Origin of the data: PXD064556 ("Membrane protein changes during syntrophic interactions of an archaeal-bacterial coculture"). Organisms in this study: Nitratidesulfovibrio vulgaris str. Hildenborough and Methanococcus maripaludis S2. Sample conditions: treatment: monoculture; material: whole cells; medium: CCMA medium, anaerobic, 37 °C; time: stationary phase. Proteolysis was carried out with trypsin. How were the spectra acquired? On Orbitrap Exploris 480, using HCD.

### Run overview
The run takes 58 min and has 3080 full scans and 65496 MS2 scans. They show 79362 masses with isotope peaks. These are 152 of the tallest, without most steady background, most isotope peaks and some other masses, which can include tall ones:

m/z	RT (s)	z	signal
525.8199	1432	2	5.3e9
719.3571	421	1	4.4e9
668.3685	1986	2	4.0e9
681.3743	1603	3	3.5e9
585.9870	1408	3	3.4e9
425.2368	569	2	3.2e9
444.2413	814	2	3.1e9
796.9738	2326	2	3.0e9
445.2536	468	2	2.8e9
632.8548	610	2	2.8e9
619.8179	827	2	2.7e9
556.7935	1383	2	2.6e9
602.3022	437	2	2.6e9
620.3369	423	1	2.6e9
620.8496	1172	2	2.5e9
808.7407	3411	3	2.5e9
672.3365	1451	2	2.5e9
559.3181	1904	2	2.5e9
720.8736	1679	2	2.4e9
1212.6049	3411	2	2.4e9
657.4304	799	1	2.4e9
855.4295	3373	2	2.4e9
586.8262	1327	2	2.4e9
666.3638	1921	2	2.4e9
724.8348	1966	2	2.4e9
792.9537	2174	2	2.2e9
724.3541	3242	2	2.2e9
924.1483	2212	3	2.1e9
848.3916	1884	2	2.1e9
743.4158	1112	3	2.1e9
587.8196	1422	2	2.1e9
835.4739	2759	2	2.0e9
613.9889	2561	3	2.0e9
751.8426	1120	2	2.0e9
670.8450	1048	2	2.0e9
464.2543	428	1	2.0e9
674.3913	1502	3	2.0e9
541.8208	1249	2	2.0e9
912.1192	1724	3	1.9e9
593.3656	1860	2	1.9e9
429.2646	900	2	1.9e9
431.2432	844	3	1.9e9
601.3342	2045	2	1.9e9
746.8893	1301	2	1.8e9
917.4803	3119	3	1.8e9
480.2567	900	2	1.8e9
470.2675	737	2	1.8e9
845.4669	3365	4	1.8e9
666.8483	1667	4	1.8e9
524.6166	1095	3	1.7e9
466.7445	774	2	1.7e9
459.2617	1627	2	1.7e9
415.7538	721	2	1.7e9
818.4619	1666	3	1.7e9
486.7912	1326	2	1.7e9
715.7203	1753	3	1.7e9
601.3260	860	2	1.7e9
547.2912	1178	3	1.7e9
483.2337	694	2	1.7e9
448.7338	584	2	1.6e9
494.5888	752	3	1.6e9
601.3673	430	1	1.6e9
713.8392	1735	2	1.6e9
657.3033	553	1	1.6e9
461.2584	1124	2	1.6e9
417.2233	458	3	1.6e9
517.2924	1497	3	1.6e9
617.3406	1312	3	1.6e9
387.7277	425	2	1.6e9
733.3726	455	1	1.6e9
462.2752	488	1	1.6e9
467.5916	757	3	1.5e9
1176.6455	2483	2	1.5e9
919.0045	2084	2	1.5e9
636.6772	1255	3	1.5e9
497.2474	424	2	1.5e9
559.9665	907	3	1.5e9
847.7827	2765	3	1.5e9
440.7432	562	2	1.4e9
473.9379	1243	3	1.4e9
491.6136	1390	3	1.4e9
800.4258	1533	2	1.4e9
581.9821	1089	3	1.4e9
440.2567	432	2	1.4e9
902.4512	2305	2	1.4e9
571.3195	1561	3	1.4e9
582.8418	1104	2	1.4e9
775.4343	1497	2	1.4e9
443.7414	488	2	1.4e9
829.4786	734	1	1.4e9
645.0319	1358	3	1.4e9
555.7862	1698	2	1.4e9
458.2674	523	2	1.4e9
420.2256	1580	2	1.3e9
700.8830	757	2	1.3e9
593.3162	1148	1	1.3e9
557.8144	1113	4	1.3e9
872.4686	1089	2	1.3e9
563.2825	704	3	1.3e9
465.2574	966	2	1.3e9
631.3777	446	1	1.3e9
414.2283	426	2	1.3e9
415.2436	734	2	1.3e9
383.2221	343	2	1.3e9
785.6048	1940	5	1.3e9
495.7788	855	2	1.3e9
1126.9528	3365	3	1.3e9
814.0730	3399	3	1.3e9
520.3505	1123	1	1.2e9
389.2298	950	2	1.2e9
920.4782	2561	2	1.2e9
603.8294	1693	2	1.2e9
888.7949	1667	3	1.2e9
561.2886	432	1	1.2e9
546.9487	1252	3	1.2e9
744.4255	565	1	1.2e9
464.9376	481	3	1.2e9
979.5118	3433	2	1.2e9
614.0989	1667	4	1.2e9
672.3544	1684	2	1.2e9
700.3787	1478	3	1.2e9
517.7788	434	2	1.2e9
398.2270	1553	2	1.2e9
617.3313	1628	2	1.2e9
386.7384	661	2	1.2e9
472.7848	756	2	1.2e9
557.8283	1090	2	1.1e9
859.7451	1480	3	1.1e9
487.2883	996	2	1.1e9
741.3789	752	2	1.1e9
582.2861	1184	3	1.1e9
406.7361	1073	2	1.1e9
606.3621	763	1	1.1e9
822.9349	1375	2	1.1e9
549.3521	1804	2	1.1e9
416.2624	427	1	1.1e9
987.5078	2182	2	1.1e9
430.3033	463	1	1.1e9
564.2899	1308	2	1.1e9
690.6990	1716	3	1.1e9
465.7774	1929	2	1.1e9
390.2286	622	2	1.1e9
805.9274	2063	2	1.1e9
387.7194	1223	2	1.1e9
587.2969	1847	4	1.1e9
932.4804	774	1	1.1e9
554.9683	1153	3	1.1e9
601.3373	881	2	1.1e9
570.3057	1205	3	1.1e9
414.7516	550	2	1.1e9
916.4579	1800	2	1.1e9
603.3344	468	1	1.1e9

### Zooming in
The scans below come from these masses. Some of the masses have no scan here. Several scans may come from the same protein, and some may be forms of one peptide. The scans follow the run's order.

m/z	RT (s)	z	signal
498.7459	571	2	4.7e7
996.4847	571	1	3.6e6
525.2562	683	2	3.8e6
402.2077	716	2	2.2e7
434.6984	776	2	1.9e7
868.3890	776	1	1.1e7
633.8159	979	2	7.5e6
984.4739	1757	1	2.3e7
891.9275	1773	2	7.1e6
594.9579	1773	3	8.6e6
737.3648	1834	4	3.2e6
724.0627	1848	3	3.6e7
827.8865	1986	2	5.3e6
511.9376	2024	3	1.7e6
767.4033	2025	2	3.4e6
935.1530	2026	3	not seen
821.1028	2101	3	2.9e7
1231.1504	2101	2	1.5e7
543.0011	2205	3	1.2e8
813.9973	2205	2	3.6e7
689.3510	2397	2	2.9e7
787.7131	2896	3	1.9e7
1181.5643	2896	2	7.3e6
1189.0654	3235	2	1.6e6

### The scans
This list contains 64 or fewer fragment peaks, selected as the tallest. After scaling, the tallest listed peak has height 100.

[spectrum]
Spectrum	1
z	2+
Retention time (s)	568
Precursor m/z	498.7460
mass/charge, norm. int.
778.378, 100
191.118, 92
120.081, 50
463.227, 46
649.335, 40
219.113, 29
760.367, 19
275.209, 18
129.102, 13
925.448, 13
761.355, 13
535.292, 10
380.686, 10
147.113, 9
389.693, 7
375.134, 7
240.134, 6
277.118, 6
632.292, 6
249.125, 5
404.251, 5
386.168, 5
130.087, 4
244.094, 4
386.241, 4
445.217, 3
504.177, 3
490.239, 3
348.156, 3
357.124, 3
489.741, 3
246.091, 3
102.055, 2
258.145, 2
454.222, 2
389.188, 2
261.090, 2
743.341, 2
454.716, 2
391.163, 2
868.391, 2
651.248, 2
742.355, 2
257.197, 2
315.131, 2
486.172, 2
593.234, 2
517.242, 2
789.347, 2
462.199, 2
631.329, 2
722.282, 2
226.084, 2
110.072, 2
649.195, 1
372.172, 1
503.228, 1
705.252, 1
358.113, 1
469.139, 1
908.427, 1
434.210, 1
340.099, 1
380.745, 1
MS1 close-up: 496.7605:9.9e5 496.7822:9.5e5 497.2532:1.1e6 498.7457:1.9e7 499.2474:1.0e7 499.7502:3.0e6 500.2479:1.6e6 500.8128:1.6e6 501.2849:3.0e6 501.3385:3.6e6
Fragment matches:
- 147.113: y1
- 275.209: y2
- 404.251: y3
- 535.292: y4
- 649.335: y5
- 778.378: y6
- 389.693: y6²⁺
- 925.448: y7
- 463.227: y7²⁺
- 219.113: b2
- 348.156: b3
- 462.199: b4
- 593.234: b5
- 722.282: b6
- 129.102: y1-H2O
- 130.087: y1-NH3
- 257.197: y2-H2O
- 386.241: y3-H2O
- 631.329: y5-H2O
- 760.367: y6-H2O
- 761.355: y6-NH3
- 380.686: y6-H2O²⁺
- 908.427: y7-NH3
- 454.222: y7-H2O²⁺
- 454.716: y7-NH3²⁺
- 705.252: b6-NH3
- 191.118: a2
- 489.741: parent-H2O²⁺
- 226.084: internal-EN-H2O
- 240.134: internal-EK-H2O
- 244.094: internal-EN
- 246.091: internal-NM
- 249.125: internal-FE-CO
- 258.145: internal-EK
- 261.090: internal-ME
- 277.118: internal-FE
- 357.124: internal-ENM-H2O
- 375.134: internal-ENM
- 389.188: internal-MEK
- 391.163: internal-FEN
- 503.228: internal-NMEK
- 504.177: internal-ENME
- 102.055: immonium E
- 120.081: immonium F
- 490.239: parent-H2O²⁺ 13C
Shortlist: {"AFENMEKK": "99%"}

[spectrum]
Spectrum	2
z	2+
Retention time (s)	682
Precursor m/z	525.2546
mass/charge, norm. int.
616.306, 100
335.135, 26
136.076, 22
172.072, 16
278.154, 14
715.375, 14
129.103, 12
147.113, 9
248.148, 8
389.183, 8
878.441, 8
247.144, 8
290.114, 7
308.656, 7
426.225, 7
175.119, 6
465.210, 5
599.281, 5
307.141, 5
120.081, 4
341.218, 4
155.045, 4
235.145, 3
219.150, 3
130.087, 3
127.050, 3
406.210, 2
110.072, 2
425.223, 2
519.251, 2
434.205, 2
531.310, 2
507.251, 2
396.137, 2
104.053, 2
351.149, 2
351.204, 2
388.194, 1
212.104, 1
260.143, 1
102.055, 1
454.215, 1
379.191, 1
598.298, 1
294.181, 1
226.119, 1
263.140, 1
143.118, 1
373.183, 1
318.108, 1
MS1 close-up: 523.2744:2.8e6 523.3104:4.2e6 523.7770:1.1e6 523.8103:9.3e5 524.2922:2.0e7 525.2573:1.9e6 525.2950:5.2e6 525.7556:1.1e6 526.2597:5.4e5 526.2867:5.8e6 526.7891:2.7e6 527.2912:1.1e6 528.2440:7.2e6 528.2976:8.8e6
Fragment matches:
- 175.119: y1
- 519.251: y4
- 616.306: y5
- 308.656: y5²⁺
- 715.375: y6
- 878.441: y7
- 172.072: b2
- 335.135: b3
- 434.205: b4
- 598.298: y5-H2O
- 599.281: y5-NH3
- 155.045: b2-NH3
- 318.108: b3-NH3
- 307.141: a3
- 406.210: a4
- 212.104: internal-PN
- 235.145: internal-YV-CO
- 263.140: internal-YV
- 102.055: immonium E
- 136.076: immonium Y
Shortlist: {"GNYVPNTER": "99%"}

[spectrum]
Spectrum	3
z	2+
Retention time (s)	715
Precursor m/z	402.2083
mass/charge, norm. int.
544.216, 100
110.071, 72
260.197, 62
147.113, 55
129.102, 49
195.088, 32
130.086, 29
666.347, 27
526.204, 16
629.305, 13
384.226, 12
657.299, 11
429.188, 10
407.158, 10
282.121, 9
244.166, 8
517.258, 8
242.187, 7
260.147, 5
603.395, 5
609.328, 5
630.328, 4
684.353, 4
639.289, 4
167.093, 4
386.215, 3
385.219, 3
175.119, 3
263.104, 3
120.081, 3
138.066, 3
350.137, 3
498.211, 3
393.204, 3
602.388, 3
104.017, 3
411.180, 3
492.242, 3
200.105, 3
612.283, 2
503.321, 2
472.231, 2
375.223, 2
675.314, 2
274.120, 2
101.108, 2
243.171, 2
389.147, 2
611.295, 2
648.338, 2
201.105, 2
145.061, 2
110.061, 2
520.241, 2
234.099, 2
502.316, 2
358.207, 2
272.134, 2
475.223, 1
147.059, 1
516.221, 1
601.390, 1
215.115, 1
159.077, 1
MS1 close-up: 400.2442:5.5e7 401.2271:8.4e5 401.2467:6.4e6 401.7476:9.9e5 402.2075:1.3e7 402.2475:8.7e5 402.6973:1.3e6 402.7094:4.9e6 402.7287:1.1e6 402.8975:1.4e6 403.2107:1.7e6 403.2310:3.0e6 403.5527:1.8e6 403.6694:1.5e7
Fragment matches:
- 147.113: y1
- 260.197: y2
- 375.223: y3
- 609.328: y5
- 666.347: y6
- 195.088: b2
- 282.121: b3
- 429.188: b4
- 544.216: b5
- 657.299: b6
- 129.102: y1-H2O
- 130.086: y1-NH3
- 242.187: y2-H2O
- 243.171: y2-NH3
- 648.338: y6-H2O
- 411.180: b4-H2O
- 526.204: b5-H2O
- 639.289: b6-H2O
- 167.093: a2
- 516.221: a5
- 629.305: a6
- 393.204: parent-H2O²⁺
- 145.061: internal-GS
- 263.104: internal-FD
- 350.137: internal-SFD
- 407.158: internal-GSFD
- 101.108: immonium K
- 110.071: immonium H
- 120.081: immonium F
Shortlist: {"HGSFDLK": "99%"}

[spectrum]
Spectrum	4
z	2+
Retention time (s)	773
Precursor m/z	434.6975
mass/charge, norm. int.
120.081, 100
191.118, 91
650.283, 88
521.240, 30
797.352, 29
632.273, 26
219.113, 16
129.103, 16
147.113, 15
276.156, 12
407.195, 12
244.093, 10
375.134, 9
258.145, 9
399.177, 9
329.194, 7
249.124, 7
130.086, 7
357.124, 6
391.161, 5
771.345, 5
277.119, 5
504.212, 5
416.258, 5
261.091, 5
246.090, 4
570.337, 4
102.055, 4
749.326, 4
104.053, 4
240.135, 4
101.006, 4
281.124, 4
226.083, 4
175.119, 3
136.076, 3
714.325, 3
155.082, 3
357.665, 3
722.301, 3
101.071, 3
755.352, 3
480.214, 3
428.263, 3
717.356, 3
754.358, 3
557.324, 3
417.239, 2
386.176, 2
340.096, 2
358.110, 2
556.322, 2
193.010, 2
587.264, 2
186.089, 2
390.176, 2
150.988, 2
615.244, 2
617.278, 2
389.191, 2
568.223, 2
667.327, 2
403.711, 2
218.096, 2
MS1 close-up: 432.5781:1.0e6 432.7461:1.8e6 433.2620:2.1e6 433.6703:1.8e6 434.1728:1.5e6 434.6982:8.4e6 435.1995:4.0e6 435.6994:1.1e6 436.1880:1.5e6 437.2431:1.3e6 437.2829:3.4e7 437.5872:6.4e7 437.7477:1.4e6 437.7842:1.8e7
Relative to scan 1, the neutral mass is about 128.10 Da lighter. Recurring here: scan 1's b2 and y1. Moved by the same mass: that scan's y3 to 276.156 (y2 here), y4 to 407.195 (y3 here), y5 to 521.240 (y4 here), y6 to 650.283 (y5 here), y7 to 797.352 (y6 here).
Fragment matches:
- 147.113: y1
- 276.156: y2
- 407.195: y3
- 521.240: y4
- 650.283: y5
- 797.352: y6
- 399.177: y6²⁺
- 219.113: b2
- 129.103: y1-H2O
- 130.086: y1-NH3
- 258.145: y2-H2O
- 504.212: y4-NH3
- 632.273: y5-H2O
- 191.118: a2
- 218.096: internal-NM-CO
- 226.083: internal-EN-H2O
- 244.093: internal-EN
- 246.090: internal-NM
- 249.124: internal-FE-CO
- 261.091: internal-ME
- 277.119: internal-FE
- 357.124: internal-ENM-H2O
- 375.134: internal-ENM
- 391.161: internal-FEN
- 102.055: immonium E
- 104.053: immonium M
- 120.081: immonium F
Shortlist: {"AFENMEK": "99%"}

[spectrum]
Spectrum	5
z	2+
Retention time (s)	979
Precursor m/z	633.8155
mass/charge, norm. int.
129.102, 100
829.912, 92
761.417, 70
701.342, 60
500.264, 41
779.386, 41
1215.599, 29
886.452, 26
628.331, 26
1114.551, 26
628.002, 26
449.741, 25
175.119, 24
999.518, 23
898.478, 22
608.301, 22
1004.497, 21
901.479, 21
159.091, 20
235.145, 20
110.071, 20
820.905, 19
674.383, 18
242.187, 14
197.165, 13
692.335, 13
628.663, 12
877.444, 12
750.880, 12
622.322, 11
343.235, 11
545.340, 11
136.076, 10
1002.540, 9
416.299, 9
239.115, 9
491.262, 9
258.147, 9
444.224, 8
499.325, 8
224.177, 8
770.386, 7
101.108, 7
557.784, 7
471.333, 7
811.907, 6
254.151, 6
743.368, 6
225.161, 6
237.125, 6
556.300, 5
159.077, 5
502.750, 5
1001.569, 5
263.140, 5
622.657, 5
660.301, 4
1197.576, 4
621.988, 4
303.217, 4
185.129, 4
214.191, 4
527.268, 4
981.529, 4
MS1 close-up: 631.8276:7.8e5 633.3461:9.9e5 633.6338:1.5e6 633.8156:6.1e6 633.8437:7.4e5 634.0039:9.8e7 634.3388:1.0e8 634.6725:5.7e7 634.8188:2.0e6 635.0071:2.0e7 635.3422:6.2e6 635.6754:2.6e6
Fragment matches: -
Shortlist: none found
Part of the spectrum fits: KLTGVWTDTHSEELKR, charge 3, m/z 634.00; its peaks: y1 175.119, b2 242.187, b3 343.235, y3 416.299, b5 499.325, y4 545.340, y5 674.383, y6 761.417, y7 898.478, b8 901.479, y8 999.518, y9 1114.551, y10 1215.599

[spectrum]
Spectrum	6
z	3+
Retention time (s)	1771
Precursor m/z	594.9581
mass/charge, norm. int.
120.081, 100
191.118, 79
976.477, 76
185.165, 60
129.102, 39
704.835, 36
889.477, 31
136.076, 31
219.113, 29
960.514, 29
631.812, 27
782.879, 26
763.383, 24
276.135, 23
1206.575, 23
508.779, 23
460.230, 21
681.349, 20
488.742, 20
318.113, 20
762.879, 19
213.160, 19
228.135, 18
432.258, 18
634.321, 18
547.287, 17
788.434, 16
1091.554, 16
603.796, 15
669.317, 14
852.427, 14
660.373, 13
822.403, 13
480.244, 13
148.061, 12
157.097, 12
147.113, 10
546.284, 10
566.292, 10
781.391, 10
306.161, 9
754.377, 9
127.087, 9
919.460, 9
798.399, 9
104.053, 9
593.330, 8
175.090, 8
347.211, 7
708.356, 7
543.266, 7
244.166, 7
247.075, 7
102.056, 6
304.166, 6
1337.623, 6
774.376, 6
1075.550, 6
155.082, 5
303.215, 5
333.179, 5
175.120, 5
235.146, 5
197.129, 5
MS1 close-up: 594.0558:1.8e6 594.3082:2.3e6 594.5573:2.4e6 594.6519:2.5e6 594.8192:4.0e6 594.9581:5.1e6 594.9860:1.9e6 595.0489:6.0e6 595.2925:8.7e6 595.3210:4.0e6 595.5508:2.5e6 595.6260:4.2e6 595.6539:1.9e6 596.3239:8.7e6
Fragment matches:
- 147.113: y1
- 303.215: y2
- 432.258: y3
- 547.287: y4
- 660.373: y5
- 788.434: y6
- 889.477: y7
- 960.514: y8
- 1091.554: y9
- 546.284: y9²⁺
- 1206.575: y10
- 603.796: y10²⁺
- 1337.623: y11
- 669.317: y11²⁺
- 704.835: y12²⁺
- 782.879: y14²⁺
- 219.113: b2
- 276.135: b3
- 129.102: y1-H2O
- 191.118: a2
- 157.097: internal-GV
- 228.135: internal-GVA
- 247.075: internal-MD
- 304.166: internal-FGV
- 318.113: internal-AMD
- 102.056: immonium E
- 104.053: immonium M
- 120.081: immonium F
Shortlist: {"AFGVAMDMATQIDERK": "50%", "AFGVAMDMATQLDERK": "50%"}
Mass alone cannot separate the I and L versions.
Further peaks fit a co-eluting peptide: LVGPNDLFADK, charge 2, m/z 594.82; its peaks: b2 213.160, y3 333.179, y4 480.244, y5 593.330, y6 708.356, y7 822.403, y8 919.460, y9 976.477, y10 1075.550

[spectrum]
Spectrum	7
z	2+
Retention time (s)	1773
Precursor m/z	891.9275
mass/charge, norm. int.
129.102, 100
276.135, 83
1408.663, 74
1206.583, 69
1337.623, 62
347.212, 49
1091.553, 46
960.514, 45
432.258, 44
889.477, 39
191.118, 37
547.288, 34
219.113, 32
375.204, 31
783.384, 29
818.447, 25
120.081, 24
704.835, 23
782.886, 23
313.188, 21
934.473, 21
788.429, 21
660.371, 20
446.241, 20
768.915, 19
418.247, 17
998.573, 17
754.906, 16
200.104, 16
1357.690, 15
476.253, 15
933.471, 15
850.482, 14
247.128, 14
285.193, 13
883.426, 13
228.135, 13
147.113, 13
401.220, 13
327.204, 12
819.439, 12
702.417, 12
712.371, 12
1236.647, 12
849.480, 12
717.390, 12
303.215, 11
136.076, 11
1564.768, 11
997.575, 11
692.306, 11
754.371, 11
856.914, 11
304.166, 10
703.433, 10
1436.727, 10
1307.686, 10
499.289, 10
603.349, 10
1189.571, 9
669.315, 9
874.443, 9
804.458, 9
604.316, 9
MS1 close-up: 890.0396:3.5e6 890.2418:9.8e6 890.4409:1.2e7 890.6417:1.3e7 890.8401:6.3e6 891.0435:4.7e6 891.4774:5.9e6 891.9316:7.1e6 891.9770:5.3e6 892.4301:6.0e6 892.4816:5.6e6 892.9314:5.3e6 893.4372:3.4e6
Fragment matches:
- 147.113: y1
- 303.215: y2
- 432.258: y3
- 547.288: y4
- 660.371: y5
- 788.429: y6
- 889.477: y7
- 960.514: y8
- 1091.553: y9
- 1206.583: y10
- 1337.623: y11
- 669.315: y11²⁺
- 1408.663: y12
- 704.835: y12²⁺
- 754.371: y13²⁺
- 782.886: y14²⁺
- 219.113: b2
- 276.135: b3
- 375.204: b4
- 446.241: b5
- 692.306: b7
- 129.102: y1-H2O
- 191.118: a2
- 418.247: a5
- 883.426: parent-NH3²⁺
- 228.135: internal-GVA
- 304.166: internal-FGV
- 120.081: immonium F
- 783.384: y14²⁺ 13C
Shortlist: {"AFGVAMDMATQIDERK": "45%", "AFGVAMDMATQLDERK": "45%"}
Mass alone cannot separate the I and L versions.
Further peaks fit a co-eluting peptide: AFKEAGITDPTKYLVE, charge 2, m/z 891.48; its peaks: y2 247.128, b3 347.212, b4 476.253, b8 818.447, y7 849.480, b9 933.471

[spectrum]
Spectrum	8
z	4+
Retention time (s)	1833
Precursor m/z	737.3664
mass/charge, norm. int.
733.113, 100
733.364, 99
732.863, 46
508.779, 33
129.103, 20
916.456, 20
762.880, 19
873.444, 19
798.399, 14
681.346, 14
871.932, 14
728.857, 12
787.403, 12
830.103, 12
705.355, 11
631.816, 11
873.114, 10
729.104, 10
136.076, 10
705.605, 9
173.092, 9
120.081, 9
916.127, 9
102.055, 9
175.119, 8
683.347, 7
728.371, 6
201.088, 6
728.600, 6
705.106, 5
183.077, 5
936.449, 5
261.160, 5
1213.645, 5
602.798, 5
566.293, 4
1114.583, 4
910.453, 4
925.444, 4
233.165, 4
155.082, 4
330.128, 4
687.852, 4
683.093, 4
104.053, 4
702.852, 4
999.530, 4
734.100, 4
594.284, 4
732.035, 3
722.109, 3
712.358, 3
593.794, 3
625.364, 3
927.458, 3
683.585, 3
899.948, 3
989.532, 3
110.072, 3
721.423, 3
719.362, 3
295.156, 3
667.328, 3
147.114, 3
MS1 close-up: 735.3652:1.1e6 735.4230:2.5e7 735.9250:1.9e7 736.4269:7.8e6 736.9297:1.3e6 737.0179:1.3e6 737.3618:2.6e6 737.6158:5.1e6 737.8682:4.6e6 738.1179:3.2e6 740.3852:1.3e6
Fragment matches: -
Shortlist: none found

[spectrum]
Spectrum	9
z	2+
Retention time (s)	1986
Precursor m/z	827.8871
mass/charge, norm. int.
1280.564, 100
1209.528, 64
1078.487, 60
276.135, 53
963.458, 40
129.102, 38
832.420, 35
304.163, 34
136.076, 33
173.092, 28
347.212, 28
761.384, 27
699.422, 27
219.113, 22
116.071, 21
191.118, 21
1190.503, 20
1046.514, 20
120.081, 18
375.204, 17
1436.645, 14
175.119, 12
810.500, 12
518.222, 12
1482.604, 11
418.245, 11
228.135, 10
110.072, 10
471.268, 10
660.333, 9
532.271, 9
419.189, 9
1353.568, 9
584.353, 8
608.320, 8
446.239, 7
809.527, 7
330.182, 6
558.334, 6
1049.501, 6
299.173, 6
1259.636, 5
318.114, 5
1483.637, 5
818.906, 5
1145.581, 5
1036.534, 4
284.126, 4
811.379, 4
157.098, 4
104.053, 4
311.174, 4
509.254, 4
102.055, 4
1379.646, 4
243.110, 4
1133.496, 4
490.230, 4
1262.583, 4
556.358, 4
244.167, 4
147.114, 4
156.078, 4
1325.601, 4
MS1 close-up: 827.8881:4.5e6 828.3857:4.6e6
Fragment matches:
- 175.119: y1
- 304.163: y2
- 419.189: y3
- 532.271: y4
- 660.333: y5
- 761.384: y6
- 832.420: y7
- 963.458: y8
- 1078.487: y9
- 1209.528: y10
- 1280.564: y11
- 1436.645: y13
- 219.113: b2
- 276.135: b3
- 375.204: b4
- 446.239: b5
- 191.118: a2
- 418.245: a5
- 129.102: internal-GV-CO
- 157.098: internal-GV
- 173.092: internal-AT
- 228.135: internal-GVA
- 318.114: internal-AMD
- 102.055: immonium E
- 104.053: immonium M
- 120.081: immonium F
Shortlist: {"AFGVAMDMATQIDER": "50%", "AFGVAMDMATQLDER": "50%"}
Mass alone cannot separate the I and L versions.

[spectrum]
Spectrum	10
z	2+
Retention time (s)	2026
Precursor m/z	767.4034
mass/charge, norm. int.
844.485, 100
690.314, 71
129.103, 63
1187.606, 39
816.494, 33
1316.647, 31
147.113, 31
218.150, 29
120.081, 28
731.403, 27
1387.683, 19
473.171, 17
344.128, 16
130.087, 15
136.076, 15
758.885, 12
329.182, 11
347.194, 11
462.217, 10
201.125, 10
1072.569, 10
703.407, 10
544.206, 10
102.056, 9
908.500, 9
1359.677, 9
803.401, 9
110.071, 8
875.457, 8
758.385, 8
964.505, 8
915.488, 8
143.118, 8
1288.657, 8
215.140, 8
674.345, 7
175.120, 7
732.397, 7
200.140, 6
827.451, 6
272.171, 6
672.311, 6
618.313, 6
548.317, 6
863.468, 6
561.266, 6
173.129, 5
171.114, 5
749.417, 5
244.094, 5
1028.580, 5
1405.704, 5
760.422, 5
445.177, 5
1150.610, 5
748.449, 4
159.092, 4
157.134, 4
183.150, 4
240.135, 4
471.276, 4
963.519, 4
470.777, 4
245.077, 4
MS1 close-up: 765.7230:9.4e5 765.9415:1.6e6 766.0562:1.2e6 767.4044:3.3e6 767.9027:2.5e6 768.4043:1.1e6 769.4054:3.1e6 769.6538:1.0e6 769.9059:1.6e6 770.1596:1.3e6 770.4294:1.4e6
Fragment matches:
- 147.113: y1
- 218.150: y2
- 347.194: y3
- 462.217: y4
- 690.314: y6
- 803.401: y7
- 618.313: b5
- 731.403: b6
- 844.485: b7
- 471.276: b8²⁺
- 1072.569: b9
- 1187.606: b10
- 1316.647: b11
- 1387.683: b12
- 129.103: y1-H2O
- 130.087: y1-NH3
- 200.140: y2-H2O
- 201.125: y2-NH3
- 329.182: y3-H2O
- 672.311: y6-H2O
- 1359.677: y12-H2O
- 827.451: b7-NH3
- 703.407: a6
- 816.494: a7
- 1288.657: a11
- 758.385: parent-H2O²⁺
- 758.885: parent-NH3²⁺
- 245.077: internal-DE
- 344.128: internal-PMD
- 473.171: internal-PMDE
- 544.206: internal-PMDEA
- 102.056: immonium E
- 120.081: immonium F
- 159.092: immonium W
Shortlist: {"RFGWAIIPMDEAK": "99%"}

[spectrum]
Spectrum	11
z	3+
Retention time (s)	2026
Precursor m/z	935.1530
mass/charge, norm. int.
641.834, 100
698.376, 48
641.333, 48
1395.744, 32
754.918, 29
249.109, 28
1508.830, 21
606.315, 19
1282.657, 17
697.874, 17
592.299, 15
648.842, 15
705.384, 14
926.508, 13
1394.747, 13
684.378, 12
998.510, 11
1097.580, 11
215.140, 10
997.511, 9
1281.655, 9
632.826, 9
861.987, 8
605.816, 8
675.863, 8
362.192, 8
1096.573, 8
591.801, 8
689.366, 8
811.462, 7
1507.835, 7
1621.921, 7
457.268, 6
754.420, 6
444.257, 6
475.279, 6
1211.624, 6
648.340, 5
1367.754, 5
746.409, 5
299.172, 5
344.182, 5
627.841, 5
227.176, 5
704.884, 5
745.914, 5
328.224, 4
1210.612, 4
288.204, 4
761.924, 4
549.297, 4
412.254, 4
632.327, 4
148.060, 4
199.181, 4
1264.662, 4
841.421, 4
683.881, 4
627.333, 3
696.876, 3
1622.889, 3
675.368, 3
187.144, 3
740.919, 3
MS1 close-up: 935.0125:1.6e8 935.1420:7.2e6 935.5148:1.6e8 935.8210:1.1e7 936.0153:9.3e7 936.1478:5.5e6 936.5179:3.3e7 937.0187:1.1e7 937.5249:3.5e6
Fragment matches: -
Shortlist: unknown
Part of the spectrum fits: VTSRPGQDGVVNAILLTE, charge 2, m/z 935.01; its peaks: y1 148.060, y2 249.109, y3 362.192, b4 444.257, y4 475.279, b8 841.421, b10 997.511, b11 1096.573, b12 1210.612, b13 1281.655, b14 1394.747

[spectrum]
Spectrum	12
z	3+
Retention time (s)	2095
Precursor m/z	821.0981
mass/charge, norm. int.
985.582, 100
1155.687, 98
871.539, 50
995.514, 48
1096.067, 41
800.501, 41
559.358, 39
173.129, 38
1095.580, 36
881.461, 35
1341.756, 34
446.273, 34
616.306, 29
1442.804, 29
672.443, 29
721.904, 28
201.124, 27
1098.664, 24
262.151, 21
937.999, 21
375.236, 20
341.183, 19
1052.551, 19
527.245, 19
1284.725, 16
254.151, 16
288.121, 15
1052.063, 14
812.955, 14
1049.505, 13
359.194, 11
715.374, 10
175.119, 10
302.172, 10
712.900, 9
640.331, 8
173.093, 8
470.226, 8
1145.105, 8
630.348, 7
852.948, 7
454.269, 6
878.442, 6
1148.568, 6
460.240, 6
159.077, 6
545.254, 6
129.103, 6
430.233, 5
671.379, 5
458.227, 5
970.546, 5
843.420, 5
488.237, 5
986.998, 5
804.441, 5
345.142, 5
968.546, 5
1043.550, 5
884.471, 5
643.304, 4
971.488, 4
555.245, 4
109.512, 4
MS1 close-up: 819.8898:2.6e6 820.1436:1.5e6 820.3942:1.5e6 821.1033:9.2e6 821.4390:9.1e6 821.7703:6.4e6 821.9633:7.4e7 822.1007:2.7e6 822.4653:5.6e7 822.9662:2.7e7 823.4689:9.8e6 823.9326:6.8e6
Against scan 2, this peptide measures about 1411.78 Da heavier. Recurring here: scan 2's y1, y5, y6 and y7.
Fragment matches:
- 175.119: y1
- 616.306: y5
- 715.374: y6
- 878.442: y7
- 1049.505: y9
- 1148.568: y10
- 852.948: y15²⁺
- 881.461: y16²⁺
- 937.999: y17²⁺
- 995.514: y18²⁺
- 1052.063: y19²⁺
- 1095.580: y20²⁺
- 1145.105: y21²⁺
- 173.093: b2
- 359.194: b4
- 970.546: b10
- 488.237: y8-NH3²⁺
- 986.998: y18-NH3²⁺
- 1043.550: y19-NH3²⁺
- 254.151: b3-H2O
- 341.183: b4-H2O
- 454.269: b5-H2O
- 345.142: internal-NTE
Shortlist: {"ATVSIDIGGRPFVVGNYVPNTER": "99%"}
Further peaks fit a co-eluting peptide: SITGEGLNAQILALSR, charge 2, m/z 821.96; its peaks: b2 201.124, y2 262.151, b3 302.172, y3 375.236, y4 446.273, y5 559.358, y6 672.443, y7 800.501, b9 843.420, y8 871.539, b10 971.488, y9 985.582, y10 1098.664, y11 1155.687, y12 1284.725, y13 1341.756, y14 1442.804

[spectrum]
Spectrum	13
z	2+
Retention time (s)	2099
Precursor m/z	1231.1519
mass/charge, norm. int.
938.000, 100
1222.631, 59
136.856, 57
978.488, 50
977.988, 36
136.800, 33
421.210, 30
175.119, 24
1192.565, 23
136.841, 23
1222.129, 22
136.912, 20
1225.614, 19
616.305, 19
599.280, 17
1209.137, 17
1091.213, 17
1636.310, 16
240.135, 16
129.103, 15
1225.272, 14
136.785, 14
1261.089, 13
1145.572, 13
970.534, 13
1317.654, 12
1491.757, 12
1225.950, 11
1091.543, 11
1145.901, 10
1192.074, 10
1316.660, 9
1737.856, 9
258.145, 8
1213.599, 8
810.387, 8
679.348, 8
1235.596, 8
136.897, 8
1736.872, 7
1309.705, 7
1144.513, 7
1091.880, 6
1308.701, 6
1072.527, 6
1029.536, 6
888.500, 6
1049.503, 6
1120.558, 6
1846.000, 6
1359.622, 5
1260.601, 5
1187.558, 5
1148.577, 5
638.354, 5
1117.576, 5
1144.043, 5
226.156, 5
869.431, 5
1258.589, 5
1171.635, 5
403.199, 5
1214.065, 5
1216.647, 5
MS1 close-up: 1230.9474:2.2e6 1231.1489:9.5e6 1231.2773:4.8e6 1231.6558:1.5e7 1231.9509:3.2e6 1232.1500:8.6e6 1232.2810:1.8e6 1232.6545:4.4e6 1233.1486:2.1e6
The same neutral mass as scan 12, at another charge and at about the same time. Recurring here: that scan's b10, y1, y5, y9, y10 and y17²⁺.
Fragment matches:
- 175.119: y1
- 616.305: y5
- 1049.503: y9
- 1148.577: y10
- 1491.757: y13
- 938.000: y17²⁺
- 970.534: b10
- 1846.000: b18
- 599.280: y5-NH3
- 1222.631: parent-NH3²⁺
Shortlist: {"ATVSIDIGGRPFVVGNYVPNTER": "90%"}
Further peaks fit a co-eluting peptide: EKYPNAELLIHPESDPKLQETADYVMSTGGMVK, charge 3, m/z 1230.94; its peaks: b2 258.145, b3 421.210, y7 679.348, y8 810.387, b10 1171.635, y12 1258.589, b11 1308.701

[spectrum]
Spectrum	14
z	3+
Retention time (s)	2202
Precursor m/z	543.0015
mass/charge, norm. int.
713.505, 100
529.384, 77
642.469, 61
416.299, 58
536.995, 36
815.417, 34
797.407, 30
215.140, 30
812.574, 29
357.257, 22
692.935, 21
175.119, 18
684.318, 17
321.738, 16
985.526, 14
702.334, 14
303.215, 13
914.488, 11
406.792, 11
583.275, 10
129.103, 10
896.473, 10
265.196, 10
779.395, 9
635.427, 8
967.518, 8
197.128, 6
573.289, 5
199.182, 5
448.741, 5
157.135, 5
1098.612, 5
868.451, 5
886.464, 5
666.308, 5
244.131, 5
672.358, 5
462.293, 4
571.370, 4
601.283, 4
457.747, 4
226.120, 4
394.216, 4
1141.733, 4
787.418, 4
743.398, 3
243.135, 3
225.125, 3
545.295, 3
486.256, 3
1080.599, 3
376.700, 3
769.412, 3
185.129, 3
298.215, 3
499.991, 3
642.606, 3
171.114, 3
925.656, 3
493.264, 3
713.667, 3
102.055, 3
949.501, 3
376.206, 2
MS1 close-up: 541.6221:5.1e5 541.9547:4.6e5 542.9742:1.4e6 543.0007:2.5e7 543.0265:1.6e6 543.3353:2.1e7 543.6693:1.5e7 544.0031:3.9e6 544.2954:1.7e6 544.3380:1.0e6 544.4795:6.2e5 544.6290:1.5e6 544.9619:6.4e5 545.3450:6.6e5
Fragment matches:
- 175.119: y1
- 529.384: y4
- 265.196: y4²⁺
- 642.469: y5
- 321.738: y5²⁺
- 215.140: b2
- 985.526: b8
- 493.264: b8²⁺
- 1098.612: b9
- 197.128: b2-H2O
- 967.518: b8-H2O
- 1080.599: b9-H2O
- 536.995: parent-H2O³⁺
- 102.055: immonium E
Shortlist: {"TIIEKK(ac)DDLKIIR": "30%", "TIIEK(ac)KDDLKIIR": "15%"}
These differ only in where the modification sits.

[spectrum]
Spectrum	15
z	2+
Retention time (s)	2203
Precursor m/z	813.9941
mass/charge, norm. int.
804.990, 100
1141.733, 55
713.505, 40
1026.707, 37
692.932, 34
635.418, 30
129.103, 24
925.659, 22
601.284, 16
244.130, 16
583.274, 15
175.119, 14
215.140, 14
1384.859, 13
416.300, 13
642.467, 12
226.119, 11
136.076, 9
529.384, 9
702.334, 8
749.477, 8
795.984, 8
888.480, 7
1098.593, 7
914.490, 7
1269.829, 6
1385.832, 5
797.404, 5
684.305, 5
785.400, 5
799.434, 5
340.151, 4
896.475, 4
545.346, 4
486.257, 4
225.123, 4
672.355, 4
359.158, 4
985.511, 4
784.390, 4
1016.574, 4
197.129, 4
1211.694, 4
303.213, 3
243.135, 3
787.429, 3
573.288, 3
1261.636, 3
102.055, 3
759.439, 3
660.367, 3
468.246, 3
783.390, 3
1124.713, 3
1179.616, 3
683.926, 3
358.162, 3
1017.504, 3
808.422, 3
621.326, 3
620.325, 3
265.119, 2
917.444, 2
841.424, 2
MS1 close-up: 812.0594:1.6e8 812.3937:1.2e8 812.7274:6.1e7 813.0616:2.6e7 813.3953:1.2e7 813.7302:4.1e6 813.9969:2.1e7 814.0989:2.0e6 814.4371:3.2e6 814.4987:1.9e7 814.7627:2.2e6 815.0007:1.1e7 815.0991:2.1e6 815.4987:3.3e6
Fragment matches: -
Shortlist: unknown
Part of the spectrum fits: RVVSVEEIEGYYKEVDGVITR, charge 3, m/z 814.10; its peaks: y1 175.119, y6 660.367, y7 759.439, b7 799.434, y8 888.480, y9 1016.574, b11 1261.636

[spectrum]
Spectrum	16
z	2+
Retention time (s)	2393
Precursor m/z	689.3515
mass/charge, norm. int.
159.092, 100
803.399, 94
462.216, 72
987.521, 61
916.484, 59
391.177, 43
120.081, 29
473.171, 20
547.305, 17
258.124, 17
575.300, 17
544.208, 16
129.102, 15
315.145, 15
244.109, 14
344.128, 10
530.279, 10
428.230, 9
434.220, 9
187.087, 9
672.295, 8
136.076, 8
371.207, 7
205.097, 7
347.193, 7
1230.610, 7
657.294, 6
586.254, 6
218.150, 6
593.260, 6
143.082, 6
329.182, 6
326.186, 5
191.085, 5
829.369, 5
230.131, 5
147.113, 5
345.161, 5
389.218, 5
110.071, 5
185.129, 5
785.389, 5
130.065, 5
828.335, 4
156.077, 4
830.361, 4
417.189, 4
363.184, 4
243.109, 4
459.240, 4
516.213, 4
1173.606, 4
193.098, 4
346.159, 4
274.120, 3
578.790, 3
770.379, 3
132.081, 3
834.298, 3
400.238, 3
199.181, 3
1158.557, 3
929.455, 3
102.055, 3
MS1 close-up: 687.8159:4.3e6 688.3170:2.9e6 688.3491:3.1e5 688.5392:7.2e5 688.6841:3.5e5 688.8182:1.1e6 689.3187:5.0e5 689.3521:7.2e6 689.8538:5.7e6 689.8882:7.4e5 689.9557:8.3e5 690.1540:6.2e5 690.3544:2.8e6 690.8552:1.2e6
Relative to scan 10, this peptide measures about 156.10 Da lighter. The peaks in common include that scan's y1, y2, y3 and y7. Shifted by that mass: scan 10's b5 to 462.216 (b4 here), b6 to 575.300 (b5 here), b9 to 916.484 (b8 here).
Fragment matches:
- 147.113: y1
- 218.150: y2
- 347.193: y3
- 593.260: y5
- 803.399: y7
- 987.521: y9
- 1173.606: y10
- 205.097: b2
- 391.177: b3
- 462.216: b4
- 575.300: b5
- 916.484: b8
- 129.102: y1-H2O
- 329.182: y3-H2O
- 785.389: y7-H2O
- 578.790: y10-NH3²⁺
- 187.087: b2-H2O
- 363.184: a3
- 434.220: a4
- 547.305: a5
- 185.129: internal-AI
- 230.131: internal-WA-CO
- 244.109: internal-GW
- 258.124: internal-WA
- 315.145: internal-GWA
- 344.128: internal-PMD
- 371.207: internal-WAI
- 428.230: internal-GWAI
- 473.171: internal-PMDE
- 544.208: internal-PMDEA
- 102.055: immonium E
- 120.081: immonium F
- 159.092: immonium W
Shortlist: {"FGWAIIPMDEAK": "99%"}

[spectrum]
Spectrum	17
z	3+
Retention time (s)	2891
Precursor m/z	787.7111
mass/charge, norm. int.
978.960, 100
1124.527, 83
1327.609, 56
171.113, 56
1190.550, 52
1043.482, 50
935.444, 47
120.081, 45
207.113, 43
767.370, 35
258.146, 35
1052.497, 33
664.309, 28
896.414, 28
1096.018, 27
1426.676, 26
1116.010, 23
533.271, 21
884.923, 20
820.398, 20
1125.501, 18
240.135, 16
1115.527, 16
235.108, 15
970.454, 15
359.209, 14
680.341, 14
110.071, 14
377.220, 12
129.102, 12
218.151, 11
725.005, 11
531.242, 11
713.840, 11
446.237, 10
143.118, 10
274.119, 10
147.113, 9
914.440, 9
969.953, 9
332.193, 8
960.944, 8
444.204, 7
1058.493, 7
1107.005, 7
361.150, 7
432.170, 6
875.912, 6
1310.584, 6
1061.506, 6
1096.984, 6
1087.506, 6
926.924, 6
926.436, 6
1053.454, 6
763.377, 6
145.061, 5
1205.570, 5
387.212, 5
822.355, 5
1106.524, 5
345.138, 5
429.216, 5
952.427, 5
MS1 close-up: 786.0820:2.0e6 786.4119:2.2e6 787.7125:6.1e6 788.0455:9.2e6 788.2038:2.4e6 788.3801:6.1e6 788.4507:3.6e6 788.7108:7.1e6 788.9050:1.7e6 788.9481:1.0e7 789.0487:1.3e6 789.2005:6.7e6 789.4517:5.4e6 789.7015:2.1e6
Fragment matches:
- 147.113: y1
- 218.151: y2
- 332.193: y3
- 446.237: y4
- 533.271: y5
- 680.341: y6
- 767.370: y7
- 896.414: y8
- 1043.482: y9
- 1190.550: y10
- 1327.609: y11
- 664.309: y11²⁺
- 1426.676: y12
- 713.840: y12²⁺
- 763.377: y13²⁺
- 820.398: y14²⁺
- 884.923: y15²⁺
- 978.960: y17²⁺
- 1052.497: y18²⁺
- 1096.018: y19²⁺
- 1124.527: y20²⁺
- 171.113: b2
- 258.146: b3
- 935.444: b9
- 129.102: y1-H2O
- 1310.584: y11-NH3
- 875.912: y15-H2O²⁺
- 926.436: y16-H2O²⁺
- 926.924: y16-NH3²⁺
- 969.953: y17-H2O²⁺
- 970.454: y17-NH3²⁺
- 1087.506: y19-NH3²⁺
- 1116.010: y20-NH3²⁺
- 240.135: b3-H2O
- 143.118: a2
- 145.061: internal-GS
- 207.113: internal-SF-CO
- 235.108: internal-SF
- 345.138: internal-TEN
- 110.071: immonium H
- 120.081: immonium F
Shortlist: {"IGSFSTENVVHFFESFSNNAK": "99%"}

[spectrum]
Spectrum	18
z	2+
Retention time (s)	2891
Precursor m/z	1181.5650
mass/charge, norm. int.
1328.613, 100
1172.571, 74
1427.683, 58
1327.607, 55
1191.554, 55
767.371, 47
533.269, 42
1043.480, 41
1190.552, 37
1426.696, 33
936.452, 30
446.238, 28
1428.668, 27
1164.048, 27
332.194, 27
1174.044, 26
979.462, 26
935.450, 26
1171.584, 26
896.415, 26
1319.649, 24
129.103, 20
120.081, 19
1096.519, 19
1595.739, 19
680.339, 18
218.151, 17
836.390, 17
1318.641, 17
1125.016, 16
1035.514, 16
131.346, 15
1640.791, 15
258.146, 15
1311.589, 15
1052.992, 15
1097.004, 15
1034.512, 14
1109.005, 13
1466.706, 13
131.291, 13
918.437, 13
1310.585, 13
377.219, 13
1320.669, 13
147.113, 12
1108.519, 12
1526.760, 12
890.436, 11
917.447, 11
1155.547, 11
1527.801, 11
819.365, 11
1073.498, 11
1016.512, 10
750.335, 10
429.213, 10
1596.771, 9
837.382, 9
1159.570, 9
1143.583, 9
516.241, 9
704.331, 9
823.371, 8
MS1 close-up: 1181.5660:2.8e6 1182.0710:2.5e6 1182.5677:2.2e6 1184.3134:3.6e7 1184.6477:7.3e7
Fragment matches:
- 147.113: y1
- 218.151: y2
- 332.194: y3
- 446.238: y4
- 533.269: y5
- 680.339: y6
- 767.371: y7
- 896.415: y8
- 1043.480: y9
- 1190.552: y10
- 1327.607: y11
- 1426.696: y12
- 1640.791: y14
- 979.462: y17²⁺
- 1052.992: y18²⁺
- 1096.519: y19²⁺
- 1125.016: y20²⁺
- 258.146: b3
- 1035.514: b10
- 1172.571: b11
- 1319.649: b12
- 1466.706: b13
- 1595.739: b14
- 1108.519: b20²⁺
- 129.103: y1-H2O
- 429.213: y4-NH3
- 516.241: y5-NH3
- 750.335: y7-NH3
- 1310.585: y11-NH3
- 704.331: b7-H2O
- 819.365: b8-H2O
- 918.437: b9-H2O
- 1155.547: b11-NH3
- 120.081: immonium F
- 1311.589: y11-NH3 13C
Shortlist: {"IGSFSTEN(deam)VVHFFESFSNNAK": "45%", "IGSFSTENVVHFFESFSNNAK with an M+1 precursor": "40%"}
A deamidated peptide is hard to tell from a heavier isotope of the unmodified one.

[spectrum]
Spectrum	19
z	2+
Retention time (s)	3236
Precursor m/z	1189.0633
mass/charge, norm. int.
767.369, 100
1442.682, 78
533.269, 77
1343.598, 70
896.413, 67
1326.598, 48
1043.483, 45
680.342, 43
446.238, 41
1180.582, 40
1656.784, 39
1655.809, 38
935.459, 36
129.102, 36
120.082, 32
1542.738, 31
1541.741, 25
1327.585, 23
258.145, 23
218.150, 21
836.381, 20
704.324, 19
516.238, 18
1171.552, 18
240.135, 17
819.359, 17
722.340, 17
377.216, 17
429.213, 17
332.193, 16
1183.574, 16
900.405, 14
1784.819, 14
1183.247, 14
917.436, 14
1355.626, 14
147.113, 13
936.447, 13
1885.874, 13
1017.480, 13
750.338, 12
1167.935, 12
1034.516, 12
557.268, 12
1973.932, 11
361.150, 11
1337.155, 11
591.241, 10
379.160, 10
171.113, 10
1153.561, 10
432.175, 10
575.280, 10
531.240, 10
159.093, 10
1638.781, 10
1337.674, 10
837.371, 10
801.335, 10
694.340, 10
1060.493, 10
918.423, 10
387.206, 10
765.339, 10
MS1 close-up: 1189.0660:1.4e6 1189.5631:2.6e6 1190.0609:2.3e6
Against scan 17, this peptide measures about 16.00 Da heavier. Shared peaks include scan 17's y2, y3, y4, y5, y6, y7, y8 and y9. Shifted by that mass, divided by the ion's charge: that scan's y11 to 1343.598, y12 to 1442.682, y18²⁺ to 1060.493.
Fragment matches:
- 147.113: y1
- 218.150: y2
- 332.193: y3
- 446.238: y4
- 533.269: y5
- 680.342: y6
- 767.369: y7
- 896.413: y8
- 1043.483: y9
- 1343.598: y11
- 1442.682: y12
- 1541.741: y13
- 1784.819: y15
- 1885.874: y16
- 1060.493: y18²⁺
- 171.113: b2
- 258.145: b3
- 722.340: b7
- 836.381: b8
- 935.459: b9
- 1034.516: b10
- 129.102: y1-H2O
- 429.213: y4-NH3
- 516.238: y5-NH3
- 750.338: y7-NH3
- 240.135: b3-H2O
- 387.206: b4-H2O
- 575.280: b6-H2O
- 704.324: b7-H2O
- 819.359: b8-NH3
- 917.436: b9-H2O
- 918.423: b9-NH3
- 1017.480: b10-NH3
- 694.340: a7
- 379.160: internal-GSFS
- 432.175: internal-STEN
- 120.082: immonium F
- 1542.738: y13 13C
Shortlist: {"IGSFSTENVVH(ox)FFESFSNNAK": "70%"}

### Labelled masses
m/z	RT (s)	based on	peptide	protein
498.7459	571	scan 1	AFENMEKK	hisB
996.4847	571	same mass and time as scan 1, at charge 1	AFENMEKK	hisB
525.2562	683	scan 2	GNYVPNTER	hisB
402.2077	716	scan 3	HGSFDLK	hisB
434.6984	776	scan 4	AFENMEK	hisB
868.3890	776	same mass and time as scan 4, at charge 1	AFENMEK	hisB
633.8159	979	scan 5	no label	-
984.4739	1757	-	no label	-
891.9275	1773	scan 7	AFGVAMDMATQIDERK (I or L uncertain)	hisB
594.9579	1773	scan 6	AFGVAMDMATQIDERK (I or L uncertain)	hisB
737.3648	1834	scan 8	no label	-
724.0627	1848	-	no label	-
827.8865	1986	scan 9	AFGVAMDMATQIDER (I or L uncertain)	hisB
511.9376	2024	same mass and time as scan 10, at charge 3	RFGWAIIPMDEAK	hisB
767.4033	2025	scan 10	RFGWAIIPMDEAK	hisB
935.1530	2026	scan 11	no label	-
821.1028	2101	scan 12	ATVSIDIGGRPFVVGNYVPNTER	hisB
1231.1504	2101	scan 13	ATVSIDIGGRPFVVGNYVPNTER	hisB
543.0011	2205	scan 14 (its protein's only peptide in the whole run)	TIIEKK(ac)DDLKIIR (only a guess)	Glycosyltransferase (A0A8T3VXR9), if the peptide is right (rests on one peptide)
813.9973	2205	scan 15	no label	-
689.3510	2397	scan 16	FGWAIIPMDEAK	hisB
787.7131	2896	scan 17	IGSFSTENVVHFFESFSNNAK	hisB
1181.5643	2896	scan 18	IGSFSTEN(deam)VVHFFESFSNNAK (uncertain)	hisB
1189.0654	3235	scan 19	IGSFSTENVVH(ox)FFESFSNNAK (uncertain)	hisB, if the peptide is right

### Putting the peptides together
- Scans 1, 2, 3, 4, 6, 7, 9, 10, 12, 13, 16, 17 and 18: 10 peptides of Imidazoleglycerol-phosphate dehydratase (hisB, P60888). These scans cover residues 46-52, 77-84, 88-144 and 166-181 of its 190 residues. Scan 19 may belong here too.